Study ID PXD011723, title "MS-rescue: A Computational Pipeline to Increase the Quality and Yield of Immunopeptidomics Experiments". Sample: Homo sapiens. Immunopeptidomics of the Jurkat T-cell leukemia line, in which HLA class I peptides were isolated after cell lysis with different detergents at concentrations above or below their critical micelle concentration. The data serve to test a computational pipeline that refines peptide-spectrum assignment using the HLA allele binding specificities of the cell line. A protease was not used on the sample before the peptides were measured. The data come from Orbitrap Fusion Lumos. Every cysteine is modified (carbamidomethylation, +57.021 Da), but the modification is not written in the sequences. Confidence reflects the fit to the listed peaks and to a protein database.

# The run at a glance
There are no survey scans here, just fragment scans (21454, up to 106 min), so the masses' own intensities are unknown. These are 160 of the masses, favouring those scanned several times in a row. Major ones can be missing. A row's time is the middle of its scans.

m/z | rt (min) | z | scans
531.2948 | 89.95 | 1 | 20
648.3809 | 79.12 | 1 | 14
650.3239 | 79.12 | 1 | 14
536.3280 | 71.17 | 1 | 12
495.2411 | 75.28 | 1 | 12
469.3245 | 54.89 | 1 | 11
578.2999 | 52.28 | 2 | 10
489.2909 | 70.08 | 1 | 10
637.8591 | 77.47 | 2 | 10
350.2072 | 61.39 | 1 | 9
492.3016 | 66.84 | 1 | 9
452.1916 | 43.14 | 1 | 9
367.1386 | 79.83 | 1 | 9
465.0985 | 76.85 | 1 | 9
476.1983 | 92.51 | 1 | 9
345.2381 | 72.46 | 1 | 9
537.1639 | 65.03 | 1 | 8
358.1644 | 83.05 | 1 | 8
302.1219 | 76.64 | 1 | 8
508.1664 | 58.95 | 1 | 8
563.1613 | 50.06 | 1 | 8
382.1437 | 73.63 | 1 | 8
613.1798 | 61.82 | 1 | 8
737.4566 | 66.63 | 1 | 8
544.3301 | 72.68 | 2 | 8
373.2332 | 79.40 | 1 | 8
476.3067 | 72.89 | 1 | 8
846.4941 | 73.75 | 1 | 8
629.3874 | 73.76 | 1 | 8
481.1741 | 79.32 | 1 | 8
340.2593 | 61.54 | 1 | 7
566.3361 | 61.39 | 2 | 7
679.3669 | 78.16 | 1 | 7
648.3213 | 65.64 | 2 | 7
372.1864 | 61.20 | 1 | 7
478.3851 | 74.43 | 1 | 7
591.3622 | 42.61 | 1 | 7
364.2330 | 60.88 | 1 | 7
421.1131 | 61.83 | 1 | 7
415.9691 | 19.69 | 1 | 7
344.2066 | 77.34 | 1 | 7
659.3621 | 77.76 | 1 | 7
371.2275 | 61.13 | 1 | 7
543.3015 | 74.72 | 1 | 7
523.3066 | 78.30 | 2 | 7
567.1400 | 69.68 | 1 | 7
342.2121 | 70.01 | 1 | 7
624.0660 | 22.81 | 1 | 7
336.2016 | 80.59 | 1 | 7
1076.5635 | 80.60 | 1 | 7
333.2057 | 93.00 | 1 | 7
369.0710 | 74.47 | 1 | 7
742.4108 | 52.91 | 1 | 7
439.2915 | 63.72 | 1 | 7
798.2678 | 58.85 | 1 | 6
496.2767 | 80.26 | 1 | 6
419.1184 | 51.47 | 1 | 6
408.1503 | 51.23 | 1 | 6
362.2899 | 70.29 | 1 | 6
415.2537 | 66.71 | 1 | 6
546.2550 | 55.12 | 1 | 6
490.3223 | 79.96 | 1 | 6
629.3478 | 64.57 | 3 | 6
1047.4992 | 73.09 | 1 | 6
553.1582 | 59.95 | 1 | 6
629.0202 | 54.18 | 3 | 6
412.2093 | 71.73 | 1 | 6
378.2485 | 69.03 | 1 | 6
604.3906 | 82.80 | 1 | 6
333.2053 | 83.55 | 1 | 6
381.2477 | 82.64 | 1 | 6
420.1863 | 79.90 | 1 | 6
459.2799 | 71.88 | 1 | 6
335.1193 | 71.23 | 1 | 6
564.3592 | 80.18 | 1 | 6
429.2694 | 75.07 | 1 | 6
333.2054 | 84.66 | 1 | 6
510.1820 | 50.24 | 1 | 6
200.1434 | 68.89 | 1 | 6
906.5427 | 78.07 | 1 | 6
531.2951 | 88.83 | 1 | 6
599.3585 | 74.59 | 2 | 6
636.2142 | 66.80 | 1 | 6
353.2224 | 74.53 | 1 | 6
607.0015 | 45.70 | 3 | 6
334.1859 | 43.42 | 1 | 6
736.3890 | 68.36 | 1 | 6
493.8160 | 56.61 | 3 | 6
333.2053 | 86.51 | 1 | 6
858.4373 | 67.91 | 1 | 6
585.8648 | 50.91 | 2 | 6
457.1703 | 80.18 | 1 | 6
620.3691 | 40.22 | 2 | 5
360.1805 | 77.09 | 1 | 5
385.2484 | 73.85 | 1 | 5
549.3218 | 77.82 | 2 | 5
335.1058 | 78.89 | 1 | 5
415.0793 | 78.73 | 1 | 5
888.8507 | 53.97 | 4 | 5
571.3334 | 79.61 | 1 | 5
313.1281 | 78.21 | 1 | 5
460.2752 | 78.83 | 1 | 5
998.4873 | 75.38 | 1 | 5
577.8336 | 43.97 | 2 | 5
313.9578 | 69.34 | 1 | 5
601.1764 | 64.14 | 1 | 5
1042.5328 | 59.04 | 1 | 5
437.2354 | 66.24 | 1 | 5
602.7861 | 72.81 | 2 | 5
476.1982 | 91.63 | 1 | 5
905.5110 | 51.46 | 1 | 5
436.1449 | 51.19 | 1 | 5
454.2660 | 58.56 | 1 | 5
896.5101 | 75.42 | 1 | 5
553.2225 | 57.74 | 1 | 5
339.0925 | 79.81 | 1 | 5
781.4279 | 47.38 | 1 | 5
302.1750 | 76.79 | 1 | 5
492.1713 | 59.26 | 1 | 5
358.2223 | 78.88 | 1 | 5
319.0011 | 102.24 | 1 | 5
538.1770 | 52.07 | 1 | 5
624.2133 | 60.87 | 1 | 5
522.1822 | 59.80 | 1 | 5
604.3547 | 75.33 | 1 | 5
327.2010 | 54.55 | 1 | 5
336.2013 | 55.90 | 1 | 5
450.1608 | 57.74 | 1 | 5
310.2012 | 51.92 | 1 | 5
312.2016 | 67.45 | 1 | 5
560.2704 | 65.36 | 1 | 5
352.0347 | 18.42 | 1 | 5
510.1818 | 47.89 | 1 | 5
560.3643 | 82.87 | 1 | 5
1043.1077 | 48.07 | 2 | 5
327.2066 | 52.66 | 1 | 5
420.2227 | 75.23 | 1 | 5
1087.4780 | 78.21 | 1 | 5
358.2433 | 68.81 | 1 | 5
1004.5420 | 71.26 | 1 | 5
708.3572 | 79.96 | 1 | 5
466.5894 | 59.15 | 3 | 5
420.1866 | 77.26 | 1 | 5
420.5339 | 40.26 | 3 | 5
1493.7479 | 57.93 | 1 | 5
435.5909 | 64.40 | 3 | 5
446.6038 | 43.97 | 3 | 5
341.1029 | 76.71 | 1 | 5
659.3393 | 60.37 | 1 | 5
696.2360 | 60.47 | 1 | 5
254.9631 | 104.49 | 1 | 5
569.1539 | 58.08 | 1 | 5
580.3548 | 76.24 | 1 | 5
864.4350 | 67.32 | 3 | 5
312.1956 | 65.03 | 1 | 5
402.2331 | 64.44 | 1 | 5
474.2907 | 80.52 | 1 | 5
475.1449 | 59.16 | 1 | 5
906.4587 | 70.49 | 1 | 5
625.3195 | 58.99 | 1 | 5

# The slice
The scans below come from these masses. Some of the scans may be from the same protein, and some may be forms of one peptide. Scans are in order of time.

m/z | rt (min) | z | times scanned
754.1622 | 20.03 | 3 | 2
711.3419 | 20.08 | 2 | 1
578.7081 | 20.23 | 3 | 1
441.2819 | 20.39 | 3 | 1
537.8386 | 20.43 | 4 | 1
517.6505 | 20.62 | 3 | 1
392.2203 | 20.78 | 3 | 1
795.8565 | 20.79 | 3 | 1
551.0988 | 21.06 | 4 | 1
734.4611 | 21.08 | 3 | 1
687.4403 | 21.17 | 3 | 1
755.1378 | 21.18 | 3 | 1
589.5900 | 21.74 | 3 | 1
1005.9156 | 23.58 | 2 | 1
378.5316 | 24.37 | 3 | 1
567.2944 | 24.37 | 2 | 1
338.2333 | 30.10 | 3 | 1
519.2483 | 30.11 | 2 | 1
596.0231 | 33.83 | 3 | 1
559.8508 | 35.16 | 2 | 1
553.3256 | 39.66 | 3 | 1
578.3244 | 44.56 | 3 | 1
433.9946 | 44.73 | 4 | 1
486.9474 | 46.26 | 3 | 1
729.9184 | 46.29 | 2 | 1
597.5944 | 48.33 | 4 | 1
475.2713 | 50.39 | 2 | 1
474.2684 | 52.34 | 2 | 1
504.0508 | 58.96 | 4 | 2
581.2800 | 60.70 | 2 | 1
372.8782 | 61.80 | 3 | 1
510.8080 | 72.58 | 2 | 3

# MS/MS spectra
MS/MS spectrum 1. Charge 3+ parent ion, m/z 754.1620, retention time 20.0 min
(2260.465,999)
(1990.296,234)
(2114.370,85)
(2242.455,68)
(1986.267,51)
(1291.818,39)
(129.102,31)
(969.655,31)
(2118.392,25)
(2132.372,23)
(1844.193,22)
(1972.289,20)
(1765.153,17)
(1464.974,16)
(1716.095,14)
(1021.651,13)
What each peak is: 969.655 = y9; 1464.974 = y14; 1765.153 = y17 +TAK; 1990.296 = y19 +PK; 2118.392 = y20 +K; 1021.651 = b10; 1291.818 = b13 +AAK; 1716.095 = b17; 1986.267 = b20 +AAK; 2114.370 = b21 +K; 129.102 = y1-H2O; 1972.289 = y19-H2O; 2260.465 = p
Peptide: AAKPKTAKPKAAKPKKAAAKKK
Confidence: 0.90
Competing matches: none
Source protein: Histone H1.4 (H1-4, P10412)

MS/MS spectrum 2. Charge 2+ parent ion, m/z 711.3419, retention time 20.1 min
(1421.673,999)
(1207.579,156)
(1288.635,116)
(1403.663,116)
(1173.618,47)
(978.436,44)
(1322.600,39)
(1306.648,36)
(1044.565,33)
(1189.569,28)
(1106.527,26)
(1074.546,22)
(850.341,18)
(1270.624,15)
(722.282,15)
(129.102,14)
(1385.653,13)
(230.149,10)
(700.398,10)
What each peak is: 722.282 = y6; 850.341 = y7 +Q; 978.436 = y8 +K; 1106.527 = y9 +K; 1207.579 = y10 +T; 1322.600 = y11 +D; 700.398 = b6; 1044.565 = b9 +KTD; 1173.618 = b10 +E; 1288.635 = b11 +D; 1189.569 = y10-H2O; 1270.624 = b11-H2O; 1421.673 = p
Peptide: VDTKKQKTDEDD
Confidence: 0.99
Competing matches: none
Source protein: Prothymosin alpha (PTMA, P06454)

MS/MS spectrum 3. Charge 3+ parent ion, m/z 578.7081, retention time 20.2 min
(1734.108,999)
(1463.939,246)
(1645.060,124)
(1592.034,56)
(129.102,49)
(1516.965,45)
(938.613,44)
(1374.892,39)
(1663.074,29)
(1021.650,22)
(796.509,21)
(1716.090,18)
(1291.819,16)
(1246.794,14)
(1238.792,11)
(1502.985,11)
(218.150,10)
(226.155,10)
Relative to scan 1, the neutral mass is about 526.36 Da lighter. The peaks in common include scan 1's b10 and b13. Moved by the same mass: scan 1's y14 to 938.613 (y9 here), y17 to 1238.792 (y12 here), y19 to 1463.939 (y14 here), y20 to 1592.034 (y15 here).
What each peak is: 218.150 = y2 +KA; 938.613 = y9; 1238.792 = y12 +TAK; 1463.939 = y14 +PK; 1592.034 = y15 +K; 1663.074 = y16 +A; 796.509 = b8; 1021.650 = b10 +PK; 1291.819 = b13 +AAK; 1516.965 = b15 +PK; 1645.060 = b16 +K; 1734.108 = p
Peptide: AAKPKTAKPKAAKPKKA
Confidence: 0.99
Competing matches: none
Source protein: Histone H1.4 (H1-4, P10412)

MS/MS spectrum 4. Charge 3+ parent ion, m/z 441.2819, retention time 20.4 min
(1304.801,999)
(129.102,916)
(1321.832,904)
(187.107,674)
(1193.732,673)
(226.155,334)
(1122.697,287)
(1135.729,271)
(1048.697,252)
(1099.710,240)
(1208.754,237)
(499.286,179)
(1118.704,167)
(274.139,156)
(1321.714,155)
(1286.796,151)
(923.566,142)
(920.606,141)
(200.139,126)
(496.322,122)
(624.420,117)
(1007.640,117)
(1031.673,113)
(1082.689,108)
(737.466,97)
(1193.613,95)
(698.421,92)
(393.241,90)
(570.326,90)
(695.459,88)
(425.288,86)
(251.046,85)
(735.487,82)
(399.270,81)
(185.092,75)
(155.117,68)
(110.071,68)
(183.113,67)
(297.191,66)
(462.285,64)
What each peak is: 187.107 = y2 +PA; 274.139 = y3 +S; 499.286 = y5 +PK; 570.326 = y6 +A; 698.421 = y7 +K; 923.566 = y9 +PK; 462.285 = y9^2; 1122.697 = y11 +AK; 1193.732 = y12 +A; 200.139 = b2 +KA; 399.270 = b4 +AK; 496.322 = b5 +P; 624.420 = b6 +K; 920.606 = b9 +KAP; 1048.697 = b10 +K; 1135.729 = b11 +S; 183.113 = b2-NH3; 735.487 = b7-NH3; 1031.673 = b10-NH3; 1118.704 = b11-NH3; 1321.832 = p; 185.092 = int SP; 226.155 = int KP; 297.191 = int AKP; 425.288 = int AKPK
Peptide: KAAKPKKAPKSPA
Confidence: 0.99
Competing matches: none
Source protein: Histone H1.4 (H1-4, P10412)

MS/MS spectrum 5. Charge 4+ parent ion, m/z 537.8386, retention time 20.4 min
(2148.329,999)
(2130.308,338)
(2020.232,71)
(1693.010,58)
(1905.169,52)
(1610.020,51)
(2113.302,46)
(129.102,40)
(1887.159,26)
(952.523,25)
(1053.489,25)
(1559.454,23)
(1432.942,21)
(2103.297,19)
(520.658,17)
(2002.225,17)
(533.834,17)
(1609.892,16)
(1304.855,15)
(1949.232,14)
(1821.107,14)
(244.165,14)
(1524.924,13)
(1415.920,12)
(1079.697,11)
What each peak is: 244.165 = y2 +PK; 1524.924 = y16; 1693.010 = y18 +PA; 1821.107 = y19 +K; 2020.232 = y21 +AK; 1079.697 = b11; 1304.855 = b13 +PK; 1432.942 = b14 +K; 1905.169 = b20; 2002.225 = b21 +P; 129.102 = y1-H2O; 1415.920 = b14-NH3; 1887.159 = b20-H2O; 2148.329 = p
Peptide: KAKKPAGAAKKPKKATGAATPK
Confidence: 0.90
Competing matches: none
Source protein: Histone H1.4 (H1-4, P10412)

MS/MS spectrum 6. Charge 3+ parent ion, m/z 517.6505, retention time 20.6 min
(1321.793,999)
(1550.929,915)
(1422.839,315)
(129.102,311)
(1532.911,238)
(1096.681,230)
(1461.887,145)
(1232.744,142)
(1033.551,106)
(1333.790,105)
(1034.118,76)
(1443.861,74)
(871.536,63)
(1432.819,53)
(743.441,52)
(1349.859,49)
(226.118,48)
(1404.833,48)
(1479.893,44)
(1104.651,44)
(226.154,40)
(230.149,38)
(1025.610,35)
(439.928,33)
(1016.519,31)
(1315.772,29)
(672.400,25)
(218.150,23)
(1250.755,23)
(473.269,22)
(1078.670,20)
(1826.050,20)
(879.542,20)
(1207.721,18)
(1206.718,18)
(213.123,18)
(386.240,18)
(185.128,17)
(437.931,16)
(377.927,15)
What each peak is: 218.150 = y2 +KA; 386.240 = y4 +PA; 473.269 = y5 +S; 672.400 = y7 +AK; 743.441 = y8 +A; 871.536 = y9 +K; 1096.681 = y11 +PK; 1321.793 = y13 +PQ; 1422.839 = y14 +T; 230.149 = b2 +KT; 879.542 = b8; 1078.670 = b10 +AK; 1333.790 = b13 +SPA; 1461.887 = b14 +K; 1207.721 = y12-NH3; 1404.833 = y14-H2O; 213.123 = b2-NH3; 1315.772 = b13-H2O; 1550.929 = p; 226.118 = int PQ; 226.154 = int PK
Peptide: KTPQPKKAAKSPAKA
Confidence: 0.99
Competing matches: none
Source protein: Histone H1.3 (H1-3, P16402)

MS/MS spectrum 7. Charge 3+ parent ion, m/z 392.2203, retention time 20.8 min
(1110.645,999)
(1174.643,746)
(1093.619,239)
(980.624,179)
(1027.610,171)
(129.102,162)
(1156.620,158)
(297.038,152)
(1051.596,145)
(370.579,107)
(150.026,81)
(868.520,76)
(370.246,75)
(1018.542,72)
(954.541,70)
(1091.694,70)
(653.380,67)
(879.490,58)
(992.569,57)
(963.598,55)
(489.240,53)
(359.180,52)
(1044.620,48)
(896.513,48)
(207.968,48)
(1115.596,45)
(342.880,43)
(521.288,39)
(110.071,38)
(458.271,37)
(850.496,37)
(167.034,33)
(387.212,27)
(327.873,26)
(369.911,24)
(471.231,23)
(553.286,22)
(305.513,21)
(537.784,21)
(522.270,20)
What each peak is: 522.270 = y4; 1018.542 = y8; 653.380 = b5; 896.513 = b7 +SR; 458.271 = y4-CH4SO; 879.490 = b7-NH3; 992.569 = b8-NH3; 868.520 = a7; 1174.643 = p
Peptide: RPRKDSRLM(+15.99)
Confidence: 0.90
Competing matches: none
Source protein: Protein HIRA (HIRA, P54198)

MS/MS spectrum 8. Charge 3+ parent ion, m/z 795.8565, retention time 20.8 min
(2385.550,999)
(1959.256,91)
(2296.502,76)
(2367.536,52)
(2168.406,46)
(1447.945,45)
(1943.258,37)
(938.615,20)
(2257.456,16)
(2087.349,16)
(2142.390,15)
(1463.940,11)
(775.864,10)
Against scan 3, the neutral mass is about 651.45 Da heavier. Shared peaks include that scan's y9 and y14. Shifted by that mass: that scan's b8 to 1447.945 (b14 here), b13 to 1943.258 (b19 here), b15 to 2168.406 (b21 here), b16 to 2296.502 (b22 here).
What each peak is: 938.615 = y9; 1463.940 = y14; 1959.256 = y19; 2087.349 = y20 +K; 2257.456 = y22 +AV; 1447.945 = b14; 1943.258 = b19; 2168.406 = b21 +PK; 2296.502 = b22 +K; 2385.550 = p
Peptide: KAVKPKAAKPKTAKPKAAKPKKA
Confidence: 0.90
Competing matches: none
Source protein: Histone H1.4 (H1-4, P10412)

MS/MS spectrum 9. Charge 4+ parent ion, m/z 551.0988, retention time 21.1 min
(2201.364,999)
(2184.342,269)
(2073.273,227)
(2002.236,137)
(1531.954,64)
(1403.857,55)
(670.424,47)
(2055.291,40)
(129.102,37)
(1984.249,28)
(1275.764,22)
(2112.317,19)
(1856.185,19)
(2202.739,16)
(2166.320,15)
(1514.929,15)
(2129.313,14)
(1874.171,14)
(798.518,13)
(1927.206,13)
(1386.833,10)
What each peak is: 670.424 = y7; 798.518 = y8 +K; 1874.171 = y19; 2002.236 = y21 +GA; 2073.273 = y22 +A; 1275.764 = b14; 1403.857 = b15 +K; 1531.954 = b16 +K; 1984.249 = b20; 2055.291 = b21 +A; 2112.317 = b22 +G; 1386.833 = b15-NH3; 1514.929 = b16-NH3; 2201.364 = p
Peptide: KAGAAKPRKPAGAAKKPKKVAGA
Confidence: 0.90
Competing matches: none
Source protein: Histone H1.3 (H1-3, P16402)

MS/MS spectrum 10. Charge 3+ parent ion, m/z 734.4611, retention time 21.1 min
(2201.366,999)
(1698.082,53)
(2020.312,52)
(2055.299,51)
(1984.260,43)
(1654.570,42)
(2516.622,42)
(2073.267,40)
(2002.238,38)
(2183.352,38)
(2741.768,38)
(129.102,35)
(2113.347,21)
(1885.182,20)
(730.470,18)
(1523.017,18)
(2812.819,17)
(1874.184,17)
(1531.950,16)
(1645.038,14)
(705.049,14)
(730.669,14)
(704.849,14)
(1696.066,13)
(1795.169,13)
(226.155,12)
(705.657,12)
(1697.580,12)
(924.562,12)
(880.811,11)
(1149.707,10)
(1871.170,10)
The same neutral mass as scan 9, at another charge and at about the same time. Recurring here: scan 9's b16, b20, b21, y19, y21 and y22.
What each peak is: 1874.184 = y19; 2002.238 = y21 +GA; 2073.267 = y22 +A; 1531.950 = b16; 1885.182 = b19 +PKK; 1984.260 = b20 +V; 2055.299 = b21 +A; 2201.366 = p
Peptide: KAGAAKPRKPAGAAKKPKKVAGA
Confidence: 0.90
Competing matches: none
Source protein: Histone H1.3 (H1-3, P16402)

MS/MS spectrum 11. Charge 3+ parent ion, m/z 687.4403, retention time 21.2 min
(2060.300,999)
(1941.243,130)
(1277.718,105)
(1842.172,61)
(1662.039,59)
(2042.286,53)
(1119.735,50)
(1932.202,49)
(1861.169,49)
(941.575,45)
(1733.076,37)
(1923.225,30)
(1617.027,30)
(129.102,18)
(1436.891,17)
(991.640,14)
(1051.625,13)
What each peak is: 941.575 = y9; 1436.891 = y14; 1662.039 = y16 +PK; 1733.076 = y17 +A; 1861.169 = y18 +K; 1932.202 = y19 +A; 991.640 = b10; 1119.735 = b11 +K; 1617.027 = b16; 1842.172 = b18 +PK; 1941.243 = b19 +V; 1923.225 = b19-H2O; 2060.300 = p
Peptide: KAKAPKPKAAKPKSGKPKVT
Confidence: 0.99
Competing matches: none
Source protein: Histone H1.3 (H1-3, P16402)

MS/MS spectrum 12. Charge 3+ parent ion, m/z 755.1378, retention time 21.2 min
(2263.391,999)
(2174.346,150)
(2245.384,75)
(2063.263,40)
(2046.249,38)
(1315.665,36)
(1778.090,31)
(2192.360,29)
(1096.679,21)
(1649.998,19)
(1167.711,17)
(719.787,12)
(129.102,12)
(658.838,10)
Relative to scan 6, the neutral mass is about 712.46 Da heavier. Shared peaks include scan 6's y11. Moved by the same mass: that scan's b13 to 2046.249 (b20 here), b14 to 2174.346 (b21 here).
What each peak is: 1096.679 = y11; 1649.998 = y16; 1778.090 = y17 +K; 2192.360 = y21; 1167.711 = b11; 2046.249 = b20; 2174.346 = b21 +K; 2263.391 = p
Peptide: AKSAKKVKTPQPKKAAKSPAKA
Confidence: 0.90
Competing matches: none
Source protein: Histone H1.3 (H1-3, P16402)

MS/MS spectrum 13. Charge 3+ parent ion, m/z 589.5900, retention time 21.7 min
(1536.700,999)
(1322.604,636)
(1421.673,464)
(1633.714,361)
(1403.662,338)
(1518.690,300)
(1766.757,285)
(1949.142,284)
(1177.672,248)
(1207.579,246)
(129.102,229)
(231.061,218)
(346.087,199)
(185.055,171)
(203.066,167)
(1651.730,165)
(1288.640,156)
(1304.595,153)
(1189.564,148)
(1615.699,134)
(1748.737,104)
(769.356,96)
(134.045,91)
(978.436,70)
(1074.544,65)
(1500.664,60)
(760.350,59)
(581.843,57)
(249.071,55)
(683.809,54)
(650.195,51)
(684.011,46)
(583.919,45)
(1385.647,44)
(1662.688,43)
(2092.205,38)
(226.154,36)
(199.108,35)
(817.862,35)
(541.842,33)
Compared with scan 2, the neutral mass is about 345.08 Da heavier. Recurring here: scan 2's y8, y10 and y11. Shifted by that mass: that scan's b10 to 1518.690 (b13 here), b11 to 1633.714 (b14 here).
What each peak is: 134.045 = y1 +D; 249.071 = y2 +D; 978.436 = y8; 1207.579 = y10 +TK; 1322.604 = y11 +D; 1421.673 = y12 +V; 1536.700 = y13 +D; 1651.730 = y14 +D; 231.061 = b2 +DD; 346.087 = b3 +D; 1518.690 = b13; 1633.714 = b14 +D; 1189.564 = y10-H2O; 1304.595 = y11-H2O; 1403.662 = y12-H2O; 1615.699 = b14-H2O; 203.066 = a2; 583.919 = p-NH3^3; 1766.757 = p
Peptide: DDDVDTKKQKTDEDD
Confidence: 0.99
Competing matches: none
Source protein: Prothymosin alpha (PTMA, P06454)

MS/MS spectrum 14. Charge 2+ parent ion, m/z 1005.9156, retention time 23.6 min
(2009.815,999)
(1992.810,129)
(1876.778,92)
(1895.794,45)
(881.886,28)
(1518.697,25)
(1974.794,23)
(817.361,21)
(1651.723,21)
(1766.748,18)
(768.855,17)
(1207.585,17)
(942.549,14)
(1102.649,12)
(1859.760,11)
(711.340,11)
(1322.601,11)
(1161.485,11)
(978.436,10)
Relative to scan 13, this peptide measures about 244.07 Da heavier. Recurring here: scan 13's y8, y10, y11 and y14.
What each peak is: 978.436 = y8; 1207.585 = y10 +TK; 1322.601 = y11 +D; 711.340 = y12^2 +V; 768.855 = y13^2 +D; 1651.723 = y14 +D; 1766.748 = y15 +D; 1895.794 = y16 +E; 1161.485 = b10; 1518.697 = b13 +QKT; 817.361 = b14^2 +D; 881.886 = b15^2 +E; 1859.760 = b16-H2O
Peptide: DEDDDVDTKKQKTDEDD
Confidence: 0.99
Competing matches: none
Source protein: Prothymosin alpha (PTMA, P06454)

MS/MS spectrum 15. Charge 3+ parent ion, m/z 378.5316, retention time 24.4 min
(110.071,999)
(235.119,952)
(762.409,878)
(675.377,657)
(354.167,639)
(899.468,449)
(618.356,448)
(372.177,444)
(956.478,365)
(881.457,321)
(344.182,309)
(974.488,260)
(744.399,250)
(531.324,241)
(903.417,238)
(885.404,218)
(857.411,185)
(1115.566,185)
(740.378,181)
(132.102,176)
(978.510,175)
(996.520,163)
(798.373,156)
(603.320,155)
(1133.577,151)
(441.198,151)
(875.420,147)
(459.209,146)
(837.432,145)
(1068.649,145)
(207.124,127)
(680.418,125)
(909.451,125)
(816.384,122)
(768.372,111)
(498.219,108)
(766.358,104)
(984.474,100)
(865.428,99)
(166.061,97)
What each peak is: 132.102 = y1 +L; 531.324 = y5; 618.356 = y6 +S; 675.377 = y7 +G; 762.409 = y8 +S; 899.468 = y9 +H; 996.520 = y10 +P; 235.119 = b2 +HP; 372.177 = b3 +H; 459.209 = b4 +S; 816.384 = b8; 903.417 = b9 +S; 744.399 = y8-H2O; 881.457 = y9-H2O; 978.510 = y10-H2O; 354.167 = b3-H2O; 441.198 = b4-H2O; 498.219 = b5-H2O; 798.373 = b8-H2O; 885.404 = b9-H2O; 984.474 = b10-H2O; 207.124 = a2; 344.182 = a3; 875.420 = a9; 1133.577 = p; 110.071 = immonium H
Peptide: HPHSGSGRSVL
Confidence: 0.99
Competing matches: none
Source protein: Sterol regulatory element-binding protein 2 (SREBF2, Q12772)

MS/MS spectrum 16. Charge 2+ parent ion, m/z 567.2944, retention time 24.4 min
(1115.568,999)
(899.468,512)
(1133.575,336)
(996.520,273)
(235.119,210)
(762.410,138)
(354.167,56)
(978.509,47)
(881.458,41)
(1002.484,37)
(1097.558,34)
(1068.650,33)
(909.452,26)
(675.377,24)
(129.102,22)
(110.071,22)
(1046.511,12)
The same neutral mass as scan 15, at another charge and at about the same time. The peaks in common include scan 15's b2, y7, y8, y9 and y10.
What each peak is: 675.377 = y7; 762.410 = y8 +S; 899.468 = y9 +H; 996.520 = y10 +P; 235.119 = b2 +HP; 1002.484 = b10; 881.458 = y9-H2O; 978.509 = y10-H2O; 354.167 = b3-H2O; 1133.575 = p; 110.071 = immonium H
Peptide: HPHSGSGRSVL
Confidence: 0.99
Competing matches: none
Source protein: Sterol regulatory element-binding protein 2 (SREBF2, Q12772)

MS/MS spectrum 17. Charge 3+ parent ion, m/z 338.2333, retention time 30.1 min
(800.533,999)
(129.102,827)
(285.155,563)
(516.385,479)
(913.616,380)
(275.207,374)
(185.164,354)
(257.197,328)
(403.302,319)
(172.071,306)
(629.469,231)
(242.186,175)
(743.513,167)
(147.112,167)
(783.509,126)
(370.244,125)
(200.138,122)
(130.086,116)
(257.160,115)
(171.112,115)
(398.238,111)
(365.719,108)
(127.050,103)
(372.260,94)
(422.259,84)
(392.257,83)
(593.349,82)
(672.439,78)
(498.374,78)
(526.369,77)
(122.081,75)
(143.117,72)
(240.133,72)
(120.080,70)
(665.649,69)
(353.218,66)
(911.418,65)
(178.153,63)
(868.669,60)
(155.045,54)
What each peak is: 147.112 = y1 +K; 275.207 = y2 +K; 403.302 = y3 +K; 516.385 = y4 +I; 629.469 = y5 +I; 743.513 = y6 +N; 372.260 = y6^2; 800.533 = y7 +G; 913.616 = y8 +L; 129.102 = y1-H2O; 130.086 = y1-NH3; 257.197 = y2-H2O; 498.374 = y4-H2O; 783.509 = y7-NH3; 392.257 = y7-NH3^2; 185.164 = a2; 242.186 = a3; 143.117 = int LG-CO; 171.112 = int LG; 172.071 = int GN; 285.155 = int LGN; 398.238 = int LGNI
Peptide: VLGNIIKKK
Confidence: 0.99
Competing matches: none
Source protein: Voltage-gated potassium channel subunit beta-2 (KCNAB2, Q13303)

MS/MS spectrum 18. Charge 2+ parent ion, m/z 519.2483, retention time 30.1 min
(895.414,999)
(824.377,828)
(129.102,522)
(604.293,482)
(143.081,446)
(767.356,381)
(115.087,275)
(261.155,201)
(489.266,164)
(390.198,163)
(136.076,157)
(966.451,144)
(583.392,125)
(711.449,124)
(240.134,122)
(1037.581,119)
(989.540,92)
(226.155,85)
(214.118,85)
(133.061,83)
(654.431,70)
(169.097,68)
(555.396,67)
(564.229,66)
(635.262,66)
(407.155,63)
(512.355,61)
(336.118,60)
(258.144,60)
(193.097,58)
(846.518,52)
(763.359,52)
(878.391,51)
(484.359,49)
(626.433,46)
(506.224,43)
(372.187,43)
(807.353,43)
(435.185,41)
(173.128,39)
What each peak is: 133.061 = y1 +N; 261.155 = y2 +K; 390.198 = y3 +E; 489.266 = y4 +V; 604.293 = y5 +D; 767.356 = y6 +Y; 824.377 = y7 +G; 895.414 = y8 +A; 966.451 = y9 +A; 143.081 = b2 +AA; 214.118 = b3 +A; 372.187 = y3-H2O; 807.353 = y7-NH3; 878.391 = y8-NH3; 115.087 = a2; 240.134 = int EK-H2O; 258.144 = int EK; 336.118 = int GYD; 407.155 = int AGYD; 435.185 = int GYDV; 136.076 = immonium Y
Peptide: AAAGYDVEKN
Confidence: 0.99
Competing matches: none
Source protein: Histone H1.3 (H1-3, P16402) (or a close relative)

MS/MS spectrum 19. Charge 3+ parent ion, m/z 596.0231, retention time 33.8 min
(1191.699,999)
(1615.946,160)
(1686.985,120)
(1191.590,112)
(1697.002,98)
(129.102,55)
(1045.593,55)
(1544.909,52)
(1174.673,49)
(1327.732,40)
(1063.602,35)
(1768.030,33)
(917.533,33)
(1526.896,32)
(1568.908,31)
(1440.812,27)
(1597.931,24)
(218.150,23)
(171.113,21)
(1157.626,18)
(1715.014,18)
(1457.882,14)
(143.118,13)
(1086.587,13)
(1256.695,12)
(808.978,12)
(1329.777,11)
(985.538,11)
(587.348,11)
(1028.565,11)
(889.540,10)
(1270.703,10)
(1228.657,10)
What each peak is: 218.150 = y2 +KA; 1329.777 = y13; 1457.882 = y14 +K; 1544.909 = y15 +S; 1615.946 = y16 +A; 1686.985 = y17 +A; 171.113 = b2 +VA; 985.538 = b10; 1256.695 = b13 +SLA; 1327.732 = b14 +A; 1440.812 = b15 +L; 1568.908 = b16 +K; 1697.002 = b17 +K; 1526.896 = y15-H2O; 1597.931 = y16-H2O; 143.118 = a2
Peptide: VAASKERSGVSLAALKKA
Confidence: 0.99
Competing matches: none
Source protein: Histone H1.3 (H1-3, P16402) (or a close relative)

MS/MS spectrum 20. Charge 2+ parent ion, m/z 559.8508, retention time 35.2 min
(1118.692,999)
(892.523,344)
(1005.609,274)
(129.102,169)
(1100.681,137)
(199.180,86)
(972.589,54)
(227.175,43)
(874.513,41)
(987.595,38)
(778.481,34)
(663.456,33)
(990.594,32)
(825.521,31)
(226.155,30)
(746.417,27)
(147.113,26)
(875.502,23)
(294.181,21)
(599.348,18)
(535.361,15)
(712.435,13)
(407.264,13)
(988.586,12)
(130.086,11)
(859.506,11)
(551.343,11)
What each peak is: 147.113 = y1 +K; 294.181 = y2 +F; 407.264 = y3 +L; 535.361 = y4 +K; 663.456 = y5 +K; 778.481 = y6 +D; 892.523 = y7 +N; 1005.609 = y8 +L; 227.175 = b2 +IL; 712.435 = b6; 825.521 = b7 +L; 972.589 = b8 +F; 129.102 = y1-H2O; 130.086 = y1-NH3; 874.513 = y7-H2O; 875.502 = y7-NH3; 987.595 = y8-H2O; 988.586 = y8-NH3; 199.180 = a2; 1118.692 = p
Peptide: ILNDKKLFK
Confidence: 0.99
Competing matches: none
Source protein: Probable ATP-dependent RNA helicase DDX59 (DDX59, Q5T1V6)

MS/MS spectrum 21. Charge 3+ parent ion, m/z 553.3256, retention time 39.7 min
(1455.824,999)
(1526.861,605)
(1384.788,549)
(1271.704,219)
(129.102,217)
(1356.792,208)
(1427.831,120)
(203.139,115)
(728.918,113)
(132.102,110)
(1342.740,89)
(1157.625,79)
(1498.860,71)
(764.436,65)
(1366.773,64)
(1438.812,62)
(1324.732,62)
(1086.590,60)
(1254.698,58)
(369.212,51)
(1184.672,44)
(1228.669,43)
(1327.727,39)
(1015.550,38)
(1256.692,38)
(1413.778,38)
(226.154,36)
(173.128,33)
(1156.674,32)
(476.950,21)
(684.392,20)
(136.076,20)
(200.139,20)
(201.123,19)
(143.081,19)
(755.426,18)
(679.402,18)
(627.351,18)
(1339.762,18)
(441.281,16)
What each peak is: 132.102 = y1 +L; 203.139 = y2 +A; 200.139 = b2 +KA; 441.281 = b5 +VAA; 1184.672 = b12; 1271.704 = b13 +S; 1384.788 = b14 +L; 1455.824 = b15 +A; 1526.861 = b16 +A; 1342.740 = y14-NH3; 627.351 = b13-H2O^2; 1366.773 = b14-H2O; 755.426 = b16-NH3^2; 1156.674 = a12; 1356.792 = a14; 1427.831 = a15; 1498.860 = a16; 143.081 = int AA; 173.128 = int SL-CO; 201.123 = int SL
Peptide: KAVAASKERSGVSLAAL
Confidence: 0.90
Competing matches: none
Source protein: Histone H1.3 (H1-3, P16402) (or a close relative)

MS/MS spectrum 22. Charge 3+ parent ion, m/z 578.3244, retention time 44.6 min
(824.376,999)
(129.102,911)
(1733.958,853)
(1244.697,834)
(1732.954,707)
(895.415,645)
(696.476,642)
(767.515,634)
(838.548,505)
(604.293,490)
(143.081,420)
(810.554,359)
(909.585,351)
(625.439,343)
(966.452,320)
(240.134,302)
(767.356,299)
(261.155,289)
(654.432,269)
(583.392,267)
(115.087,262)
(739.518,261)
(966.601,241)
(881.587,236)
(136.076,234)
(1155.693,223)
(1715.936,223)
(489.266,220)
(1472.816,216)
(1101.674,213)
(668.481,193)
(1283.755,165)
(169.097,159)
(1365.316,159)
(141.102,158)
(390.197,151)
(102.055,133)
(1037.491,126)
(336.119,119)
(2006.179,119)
Compared with scan 18, the neutral mass is about 695.47 Da heavier. Recurring here: that scan's y2, y3, y4, y5, y6, y7, y8 and y9. Shifted by that mass: scan 18's b3 to 909.585 (b10 here).
What each peak is: 261.155 = y2 +KN; 390.197 = y3 +E; 489.266 = y4 +V; 604.293 = y5 +D; 767.356 = y6 +Y; 824.376 = y7 +G; 895.415 = y8 +A; 966.452 = y9 +A; 1037.491 = y10 +A; 143.081 = b2 +AA; 583.392 = b6; 696.476 = b7 +L; 767.515 = b8 +A; 838.548 = b9 +A; 909.585 = b10 +A; 966.601 = b11 +G; 1244.697 = b13 +YD; 1472.816 = b15 +VE; 115.087 = a2; 668.481 = a7; 739.518 = a8; 810.554 = a9; 881.587 = a10; 1732.954 = p; 336.119 = int GYD; 102.055 = immonium E; 136.076 = immonium Y; 1733.958 = p isotope
Peptide: AALKKALAAAGYDVEKN
Confidence: 0.99
Competing matches: none
Source protein: Histone H1.3 (H1-3, P16402) (or a close relative)

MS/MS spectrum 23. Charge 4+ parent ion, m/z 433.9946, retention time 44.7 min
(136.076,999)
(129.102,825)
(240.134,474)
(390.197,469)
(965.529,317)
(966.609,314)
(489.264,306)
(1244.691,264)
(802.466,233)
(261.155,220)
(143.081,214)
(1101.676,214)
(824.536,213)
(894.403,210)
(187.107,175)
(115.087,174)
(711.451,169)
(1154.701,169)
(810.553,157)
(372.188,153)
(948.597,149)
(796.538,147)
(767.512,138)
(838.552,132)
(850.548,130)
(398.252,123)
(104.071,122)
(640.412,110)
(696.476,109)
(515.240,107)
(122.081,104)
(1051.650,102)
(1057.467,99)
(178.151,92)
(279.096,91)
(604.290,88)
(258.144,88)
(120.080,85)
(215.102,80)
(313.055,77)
The same neutral mass as scan 22, at another charge and at about the same time. The peaks in common include that scan's b8, b9, b11, b13, y2, y3, y4 and y5.
What each peak is: 261.155 = y2 +KN; 390.197 = y3 +E; 489.264 = y4 +V; 604.290 = y5 +D; 143.081 = b2 +AA; 696.476 = b7; 767.512 = b8 +A; 838.552 = b9 +A; 966.609 = b11 +AG; 1244.691 = b13 +YD; 372.188 = y3-H2O; 948.597 = b11-H2O; 115.087 = a2; 810.553 = a9; 187.107 = int DV-CO; 215.102 = int DV; 240.134 = int EK-H2O; 258.144 = int EK; 279.096 = int YD; 136.076 = immonium Y
Peptide: AALKKALAAAGYDVEKN
Confidence: 0.99
Competing matches: none
Source protein: Histone H1.3 (H1-3, P16402) (or a close relative)

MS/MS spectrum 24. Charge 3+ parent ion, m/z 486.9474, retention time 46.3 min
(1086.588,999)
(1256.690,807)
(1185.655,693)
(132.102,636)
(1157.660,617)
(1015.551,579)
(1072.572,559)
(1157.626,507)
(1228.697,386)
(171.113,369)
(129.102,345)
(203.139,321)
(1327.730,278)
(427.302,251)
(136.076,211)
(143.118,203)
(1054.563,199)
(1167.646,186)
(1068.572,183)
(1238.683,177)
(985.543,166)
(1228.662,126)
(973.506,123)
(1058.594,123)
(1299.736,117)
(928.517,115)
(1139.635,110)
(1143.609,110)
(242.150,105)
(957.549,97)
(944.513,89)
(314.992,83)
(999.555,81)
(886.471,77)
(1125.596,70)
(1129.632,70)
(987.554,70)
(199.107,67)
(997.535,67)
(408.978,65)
Compared with scan 21, this peptide measures about 199.13 Da lighter. Shared peaks include that scan's y1 and y2. Shifted by that mass: that scan's b5 to 242.150 (b3 here), b12 to 985.543 (b10 here), b13 to 1072.572 (b11 here), b14 to 1185.655 (b12 here), b15 to 1256.690 (b13 here).
What each peak is: 132.102 = y1 +L; 203.139 = y2 +A; 171.113 = b2 +VA; 242.150 = b3 +A; 886.471 = b9; 985.543 = b10 +V; 1072.572 = b11 +S; 1185.655 = b12 +L; 1256.690 = b13 +A; 1327.730 = b14 +A; 1054.563 = b11-H2O; 1167.646 = b12-H2O; 1238.683 = b13-H2O; 143.118 = a2; 957.549 = a10; 1157.660 = a12; 1228.697 = a13; 1299.736 = a14
Peptide: VAASKERSGVSLAAL
Confidence: 0.99
Competing matches: none
Source protein: Histone H1.3 (H1-3, P16402) (or a close relative)

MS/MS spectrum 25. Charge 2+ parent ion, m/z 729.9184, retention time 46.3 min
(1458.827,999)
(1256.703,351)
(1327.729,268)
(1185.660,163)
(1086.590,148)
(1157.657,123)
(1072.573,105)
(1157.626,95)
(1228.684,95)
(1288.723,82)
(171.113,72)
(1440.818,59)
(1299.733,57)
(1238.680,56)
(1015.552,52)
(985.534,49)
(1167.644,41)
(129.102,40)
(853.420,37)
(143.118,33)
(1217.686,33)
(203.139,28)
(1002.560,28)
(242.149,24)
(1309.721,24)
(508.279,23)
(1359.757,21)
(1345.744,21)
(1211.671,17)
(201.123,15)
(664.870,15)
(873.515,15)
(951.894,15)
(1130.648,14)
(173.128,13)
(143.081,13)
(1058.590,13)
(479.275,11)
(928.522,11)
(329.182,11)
Same neutral mass as scan 24, in a different charge state and at about the same time. Shared peaks include scan 24's b2, b3, b10, b11, b12, b13, b14 and y2.
What each peak is: 203.139 = y2 +AL; 873.515 = y9; 1002.560 = y10 +E; 1130.648 = y11 +K; 1217.686 = y12 +S; 1288.723 = y13 +A; 1359.757 = y14 +A; 171.113 = b2 +VA; 242.149 = b3 +A; 329.182 = b4 +S; 985.534 = b10; 1072.573 = b11 +S; 1185.660 = b12 +L; 1256.703 = b13 +A; 1327.729 = b14 +A; 1167.644 = b12-H2O; 1238.680 = b13-H2O; 1309.721 = b14-H2O; 143.118 = a2; 1157.657 = a12; 1299.733 = a14; 1458.827 = p; 143.081 = int AA; 173.128 = int SL-CO; 201.123 = int SL
Peptide: VAASKERSGVSLAAL
Confidence: 0.99
Competing matches: none
Source protein: Histone H1.3 (H1-3, P16402) (or a close relative)

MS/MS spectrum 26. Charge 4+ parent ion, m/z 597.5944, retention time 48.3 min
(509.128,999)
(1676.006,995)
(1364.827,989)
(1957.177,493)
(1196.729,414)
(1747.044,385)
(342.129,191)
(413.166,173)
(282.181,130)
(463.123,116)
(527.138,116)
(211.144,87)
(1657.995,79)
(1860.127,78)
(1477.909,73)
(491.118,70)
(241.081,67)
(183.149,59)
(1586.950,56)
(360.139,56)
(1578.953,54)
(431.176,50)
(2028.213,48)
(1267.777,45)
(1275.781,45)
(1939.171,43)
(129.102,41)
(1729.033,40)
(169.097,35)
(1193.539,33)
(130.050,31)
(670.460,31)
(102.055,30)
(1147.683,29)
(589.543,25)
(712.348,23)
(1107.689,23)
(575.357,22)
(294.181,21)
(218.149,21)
What each peak is: 218.149 = y2 +KA; 670.460 = y6; 1196.729 = y11; 1267.777 = y12 +A; 1364.827 = y13 +P; 1477.909 = y14 +I; 1578.953 = y15 +T; 1676.006 = y16 +P; 1747.044 = y17 +A; 1860.127 = y18 +L; 1957.177 = y19 +P; 2028.213 = y20 +A; 130.050 = b1 +(+42.01)-S; 360.139 = b3 +ET; 431.176 = b4 +A; 712.348 = b7 +PLA; 1657.995 = y16-H2O; 1729.033 = y17-H2O; 1939.171 = y19-H2O; 241.081 = b2-H2O; 342.129 = b3-H2O; 413.166 = b4-H2O; 102.055 = a1; 169.097 = int AP; 183.149 = int PL-CO; 211.144 = int PL; 282.181 = int APL
Peptide: (+42.01)-SETAPLAPTIPAPAEKTPVKKKA
Confidence: 0.99
Competing matches: none
Source protein: Histone H1.3 (H1-3, P16402)

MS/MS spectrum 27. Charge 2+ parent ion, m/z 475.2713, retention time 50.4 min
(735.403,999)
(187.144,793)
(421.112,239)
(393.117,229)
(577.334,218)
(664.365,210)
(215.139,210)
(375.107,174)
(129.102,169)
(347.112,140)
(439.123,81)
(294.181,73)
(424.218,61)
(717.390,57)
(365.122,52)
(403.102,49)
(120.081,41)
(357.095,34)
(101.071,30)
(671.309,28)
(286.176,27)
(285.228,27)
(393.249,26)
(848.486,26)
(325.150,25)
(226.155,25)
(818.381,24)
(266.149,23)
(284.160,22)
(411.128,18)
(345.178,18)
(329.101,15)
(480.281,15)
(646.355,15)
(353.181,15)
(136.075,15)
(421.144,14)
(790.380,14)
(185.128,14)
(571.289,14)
What each peak is: 294.181 = y2 +FK; 393.249 = y3 +V; 480.281 = y4 +S; 577.334 = y5 +P; 664.365 = y6 +S; 735.403 = y7 +A; 848.486 = y8 +L; 215.139 = b2 +TL; 286.176 = b3 +A; 129.102 = y1-H2O; 646.355 = y6-H2O; 717.390 = y7-H2O; 187.144 = a2; 185.128 = int LA; 266.149 = int PSV-H2O; 284.160 = int PSV; 120.081 = immonium F
Peptide: TLASPSVFK
Confidence: 0.99
Competing matches: none
Source protein: Protein aurora borealis (BORA, Q6PGQ7)

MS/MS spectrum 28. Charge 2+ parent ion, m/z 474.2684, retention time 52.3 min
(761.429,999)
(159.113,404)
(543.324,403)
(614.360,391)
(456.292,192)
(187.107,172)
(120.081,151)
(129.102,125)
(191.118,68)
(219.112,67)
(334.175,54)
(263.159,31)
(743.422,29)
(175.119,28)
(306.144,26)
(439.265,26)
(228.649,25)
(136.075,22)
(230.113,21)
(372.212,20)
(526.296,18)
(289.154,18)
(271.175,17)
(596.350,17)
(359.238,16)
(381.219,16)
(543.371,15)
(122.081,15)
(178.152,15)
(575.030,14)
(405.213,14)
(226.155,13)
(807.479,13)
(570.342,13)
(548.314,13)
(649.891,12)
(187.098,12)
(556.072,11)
What each peak is: 175.119 = y1 +R; 359.238 = y3 +AL; 456.292 = y4 +P; 228.649 = y4^2; 543.324 = y5 +S; 614.360 = y6 +A; 761.429 = y7 +F; 381.219 = y7^2; 187.107 = b2 +SV; 334.175 = b3 +F; 405.213 = b4 +A; 271.175 = y2-NH3; 439.265 = y4-NH3; 526.296 = y5-NH3; 263.159 = y5-H2O^2; 596.350 = y6-H2O; 743.422 = y7-H2O; 372.212 = y7-H2O^2; 159.113 = a2; 191.118 = int FA-CO; 219.112 = int FA; 306.144 = int FAS; 120.081 = immonium F
Peptide: SVFASPALR
Confidence: 0.99
Competing matches: none
Source protein: Ubiquitin-associated and SH3 domain-containing protein A (UBASH3A, P57075)

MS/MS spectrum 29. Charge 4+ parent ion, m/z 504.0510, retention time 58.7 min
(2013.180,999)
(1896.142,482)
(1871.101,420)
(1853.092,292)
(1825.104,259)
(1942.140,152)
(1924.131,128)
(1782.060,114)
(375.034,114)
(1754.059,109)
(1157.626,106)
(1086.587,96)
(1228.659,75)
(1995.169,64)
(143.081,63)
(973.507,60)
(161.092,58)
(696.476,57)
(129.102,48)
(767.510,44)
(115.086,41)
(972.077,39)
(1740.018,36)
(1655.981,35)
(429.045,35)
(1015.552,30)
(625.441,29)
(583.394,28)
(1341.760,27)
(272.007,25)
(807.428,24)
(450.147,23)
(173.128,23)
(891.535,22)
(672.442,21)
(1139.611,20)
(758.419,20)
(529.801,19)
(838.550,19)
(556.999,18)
What each peak is: 161.092 = y2 +AA; 672.442 = y7; 1655.981 = y17; 1871.101 = y19 +SK; 1942.140 = y20 +A; 143.081 = b2 +AA; 973.507 = b10; 1086.587 = b11 +L; 1157.626 = b12 +A; 1228.659 = b13 +A; 1341.760 = b14 +L; 556.999 = b17^3 +KKA; 1782.060 = b18 +L; 891.535 = b18^2; 1853.092 = b19 +A; 1924.131 = b20 +A; 1139.611 = b12-H2O; 115.086 = a2; 1754.059 = a18; 1825.104 = a19; 1896.142 = a20; 2013.180 = p
Peptide: AASKERSGVSLAALKKALAAA
Confidence: 0.99
Competing matches: none
Source protein: Histone H1.3 (H1-3, P16402) (or a close relative)

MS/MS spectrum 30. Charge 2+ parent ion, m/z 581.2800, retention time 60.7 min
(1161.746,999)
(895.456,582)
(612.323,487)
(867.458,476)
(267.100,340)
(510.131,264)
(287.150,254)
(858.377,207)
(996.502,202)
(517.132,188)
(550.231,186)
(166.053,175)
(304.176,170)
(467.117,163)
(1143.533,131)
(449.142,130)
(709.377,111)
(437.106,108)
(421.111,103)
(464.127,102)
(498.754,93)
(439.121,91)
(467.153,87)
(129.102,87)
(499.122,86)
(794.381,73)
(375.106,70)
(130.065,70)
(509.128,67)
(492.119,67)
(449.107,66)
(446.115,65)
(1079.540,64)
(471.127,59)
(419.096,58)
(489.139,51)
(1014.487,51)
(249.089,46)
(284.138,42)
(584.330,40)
What each peak is: 166.053 = y1 +M(+15.99); 267.100 = y2 +T; 550.231 = y4 +PW; 858.377 = y7 +PPN; 1014.487 = y8 +R; 304.176 = b2 +FR; 612.323 = b5 +PPN; 709.377 = b6 +P; 895.456 = b7 +W; 996.502 = b8 +T; 498.754 = b8^2; 249.089 = y2-H2O; 794.381 = y7-CH4SO; 287.150 = b2-NH3; 584.330 = a5; 867.458 = a7; 284.138 = int PW
Peptide: FRPPNPWTM(+15.99)
Confidence: 0.99
Competing matches: none
Source protein: CCR4-NOT transcription complex subunit 1 (CNOT1, A5YKK6)

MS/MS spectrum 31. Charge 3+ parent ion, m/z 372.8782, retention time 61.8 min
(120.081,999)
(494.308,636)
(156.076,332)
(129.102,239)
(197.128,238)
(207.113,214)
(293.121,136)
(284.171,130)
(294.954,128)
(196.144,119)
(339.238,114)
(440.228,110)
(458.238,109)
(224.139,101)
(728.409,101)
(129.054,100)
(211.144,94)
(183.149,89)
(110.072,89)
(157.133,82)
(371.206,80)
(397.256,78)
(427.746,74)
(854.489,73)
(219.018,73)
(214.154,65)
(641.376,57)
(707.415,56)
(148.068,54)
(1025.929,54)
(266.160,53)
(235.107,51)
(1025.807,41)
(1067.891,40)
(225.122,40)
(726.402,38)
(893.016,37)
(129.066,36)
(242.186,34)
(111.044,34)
What each peak is: 156.076 = y1 +H; 284.171 = y2 +K; 397.256 = y3 +I; 494.308 = y4 +P; 641.376 = y5 +F; 728.409 = y6 +S; 266.160 = y2-H2O; 224.139 = b2-H2O; 225.122 = b2-NH3; 371.206 = b3-H2O; 458.238 = b4-H2O; 214.154 = a2; 183.149 = int PI-CO; 207.113 = int FS-CO; 211.144 = int PI; 235.107 = int FS; 242.186 = int IK; 339.238 = int PIK; 110.072 = immonium H; 120.081 = immonium F
Peptide: QLFSFPIKH
Confidence: 0.99
Competing matches: none
Source protein: CCR4-NOT transcription complex subunit 1 (CNOT1, A5YKK6)

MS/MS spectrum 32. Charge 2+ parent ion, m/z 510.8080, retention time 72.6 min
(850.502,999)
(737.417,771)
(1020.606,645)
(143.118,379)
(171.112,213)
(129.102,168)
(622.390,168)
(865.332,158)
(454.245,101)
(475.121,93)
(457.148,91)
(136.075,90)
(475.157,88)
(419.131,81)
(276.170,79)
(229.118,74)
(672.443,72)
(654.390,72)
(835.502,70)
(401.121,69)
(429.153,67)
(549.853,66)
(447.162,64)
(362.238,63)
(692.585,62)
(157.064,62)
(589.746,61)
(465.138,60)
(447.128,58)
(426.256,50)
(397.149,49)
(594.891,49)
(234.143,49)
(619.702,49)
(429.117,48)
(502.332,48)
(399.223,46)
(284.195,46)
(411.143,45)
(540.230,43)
What each peak is: 234.143 = y2 +SK; 362.238 = y3 +K; 622.390 = y5 +IF; 737.417 = y6 +D; 850.502 = y7 +L; 171.112 = b2 +GL; 284.195 = b3 +L; 399.223 = b4 +D; 129.102 = y1-H2O; 143.118 = a2; 1020.606 = p; 229.118 = int LD; 276.170 = int FK
Peptide: GLLDIFKSK
Confidence: 0.98
Competing matches: none
Source protein: Rab3 GTPase-activating protein catalytic subunit (RAB3GAP1, Q15042)

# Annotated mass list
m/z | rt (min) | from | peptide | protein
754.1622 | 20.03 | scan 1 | AAKPKTAKPKAAKPKKAAAKKK | H1-4
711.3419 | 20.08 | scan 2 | VDTKKQKTDEDD | PTMA
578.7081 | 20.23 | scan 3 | AAKPKTAKPKAAKPKKA | H1-4
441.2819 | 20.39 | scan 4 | KAAKPKKAPKSPA | H1-4
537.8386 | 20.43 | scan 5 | KAKKPAGAAKKPKKATGAATPK | H1-4
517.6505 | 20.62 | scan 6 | KTPQPKKAAKSPAKA | H1-3
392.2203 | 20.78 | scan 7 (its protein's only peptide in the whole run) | RPRKDSRLM(+15.99) | HIRA (rests on one peptide)
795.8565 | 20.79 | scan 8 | KAVKPKAAKPKTAKPKAAKPKKA | H1-4
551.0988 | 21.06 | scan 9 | KAGAAKPRKPAGAAKKPKKVAGA | H1-3
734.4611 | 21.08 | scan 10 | KAGAAKPRKPAGAAKKPKKVAGA | H1-3
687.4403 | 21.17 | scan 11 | KAKAPKPKAAKPKSGKPKVT | H1-3
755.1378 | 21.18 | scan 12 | AKSAKKVKTPQPKKAAKSPAKA | H1-3
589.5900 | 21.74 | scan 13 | DDDVDTKKQKTDEDD | PTMA
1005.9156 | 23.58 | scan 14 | DEDDDVDTKKQKTDEDD | PTMA
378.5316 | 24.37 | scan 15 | HPHSGSGRSVL | SREBF2
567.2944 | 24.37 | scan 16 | HPHSGSGRSVL | SREBF2
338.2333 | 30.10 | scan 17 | VLGNIIKKK | KCNAB2
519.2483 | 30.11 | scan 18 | AAAGYDVEKN | H1-3 (or a close relative)
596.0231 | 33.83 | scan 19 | VAASKERSGVSLAALKKA | H1-3 (or a close relative)
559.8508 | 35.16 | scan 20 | ILNDKKLFK | DDX59
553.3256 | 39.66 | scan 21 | KAVAASKERSGVSLAAL | H1-3 (or a close relative)
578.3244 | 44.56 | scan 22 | AALKKALAAAGYDVEKN | H1-3 (or a close relative)
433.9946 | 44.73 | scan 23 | AALKKALAAAGYDVEKN | H1-3 (or a close relative)
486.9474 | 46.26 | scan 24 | VAASKERSGVSLAAL | H1-3 (or a close relative)
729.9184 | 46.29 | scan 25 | VAASKERSGVSLAAL | H1-3 (or a close relative)
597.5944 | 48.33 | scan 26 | (+42.01)-SETAPLAPTIPAPAEKTPVKKKA | H1-3
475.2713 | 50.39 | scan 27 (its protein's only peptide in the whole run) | TLASPSVFK | BORA (rests on one peptide)
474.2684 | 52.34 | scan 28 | SVFASPALR | UBASH3A
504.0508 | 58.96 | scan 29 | AASKERSGVSLAALKKALAAA | H1-3 (or a close relative)
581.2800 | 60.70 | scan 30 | FRPPNPWTM(+15.99) | CNOT1
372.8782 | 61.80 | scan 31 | QLFSFPIKH | CNOT1
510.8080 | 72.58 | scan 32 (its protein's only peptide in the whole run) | GLLDIFKSK | RAB3GAP1 (rests on one peptide)

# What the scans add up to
- Scans 1, 3, 4, 5 and 8: 5 peptides of Histone H1.4 (H1-4, P10412). These scans cover residues 127-148, 177-189 and 192-219 of its 219 residues.
- Scans 2, 13 and 14: 3 peptides of Prothymosin alpha (PTMA, P06454). These scans cover residues 95-111 of its 111 residues.
- Scans 6, 9, 10, 11, 12, 18, 19, 21, 22, 23, 24, 25, 26 and 29: 11 peptides of Histone H1.3 (H1-3, P16402). These scans cover residues 2-24, 47-77, 123-145 and 172-211 of its 221 residues. 6 of the peptides could also come from a close relative.
- Scans 30 and 31: 2 peptides of CCR4-NOT transcription complex subunit 1 (CNOT1, A5YKK6). These scans cover residues 471-479 and 1252-1260 of its 2376 residues.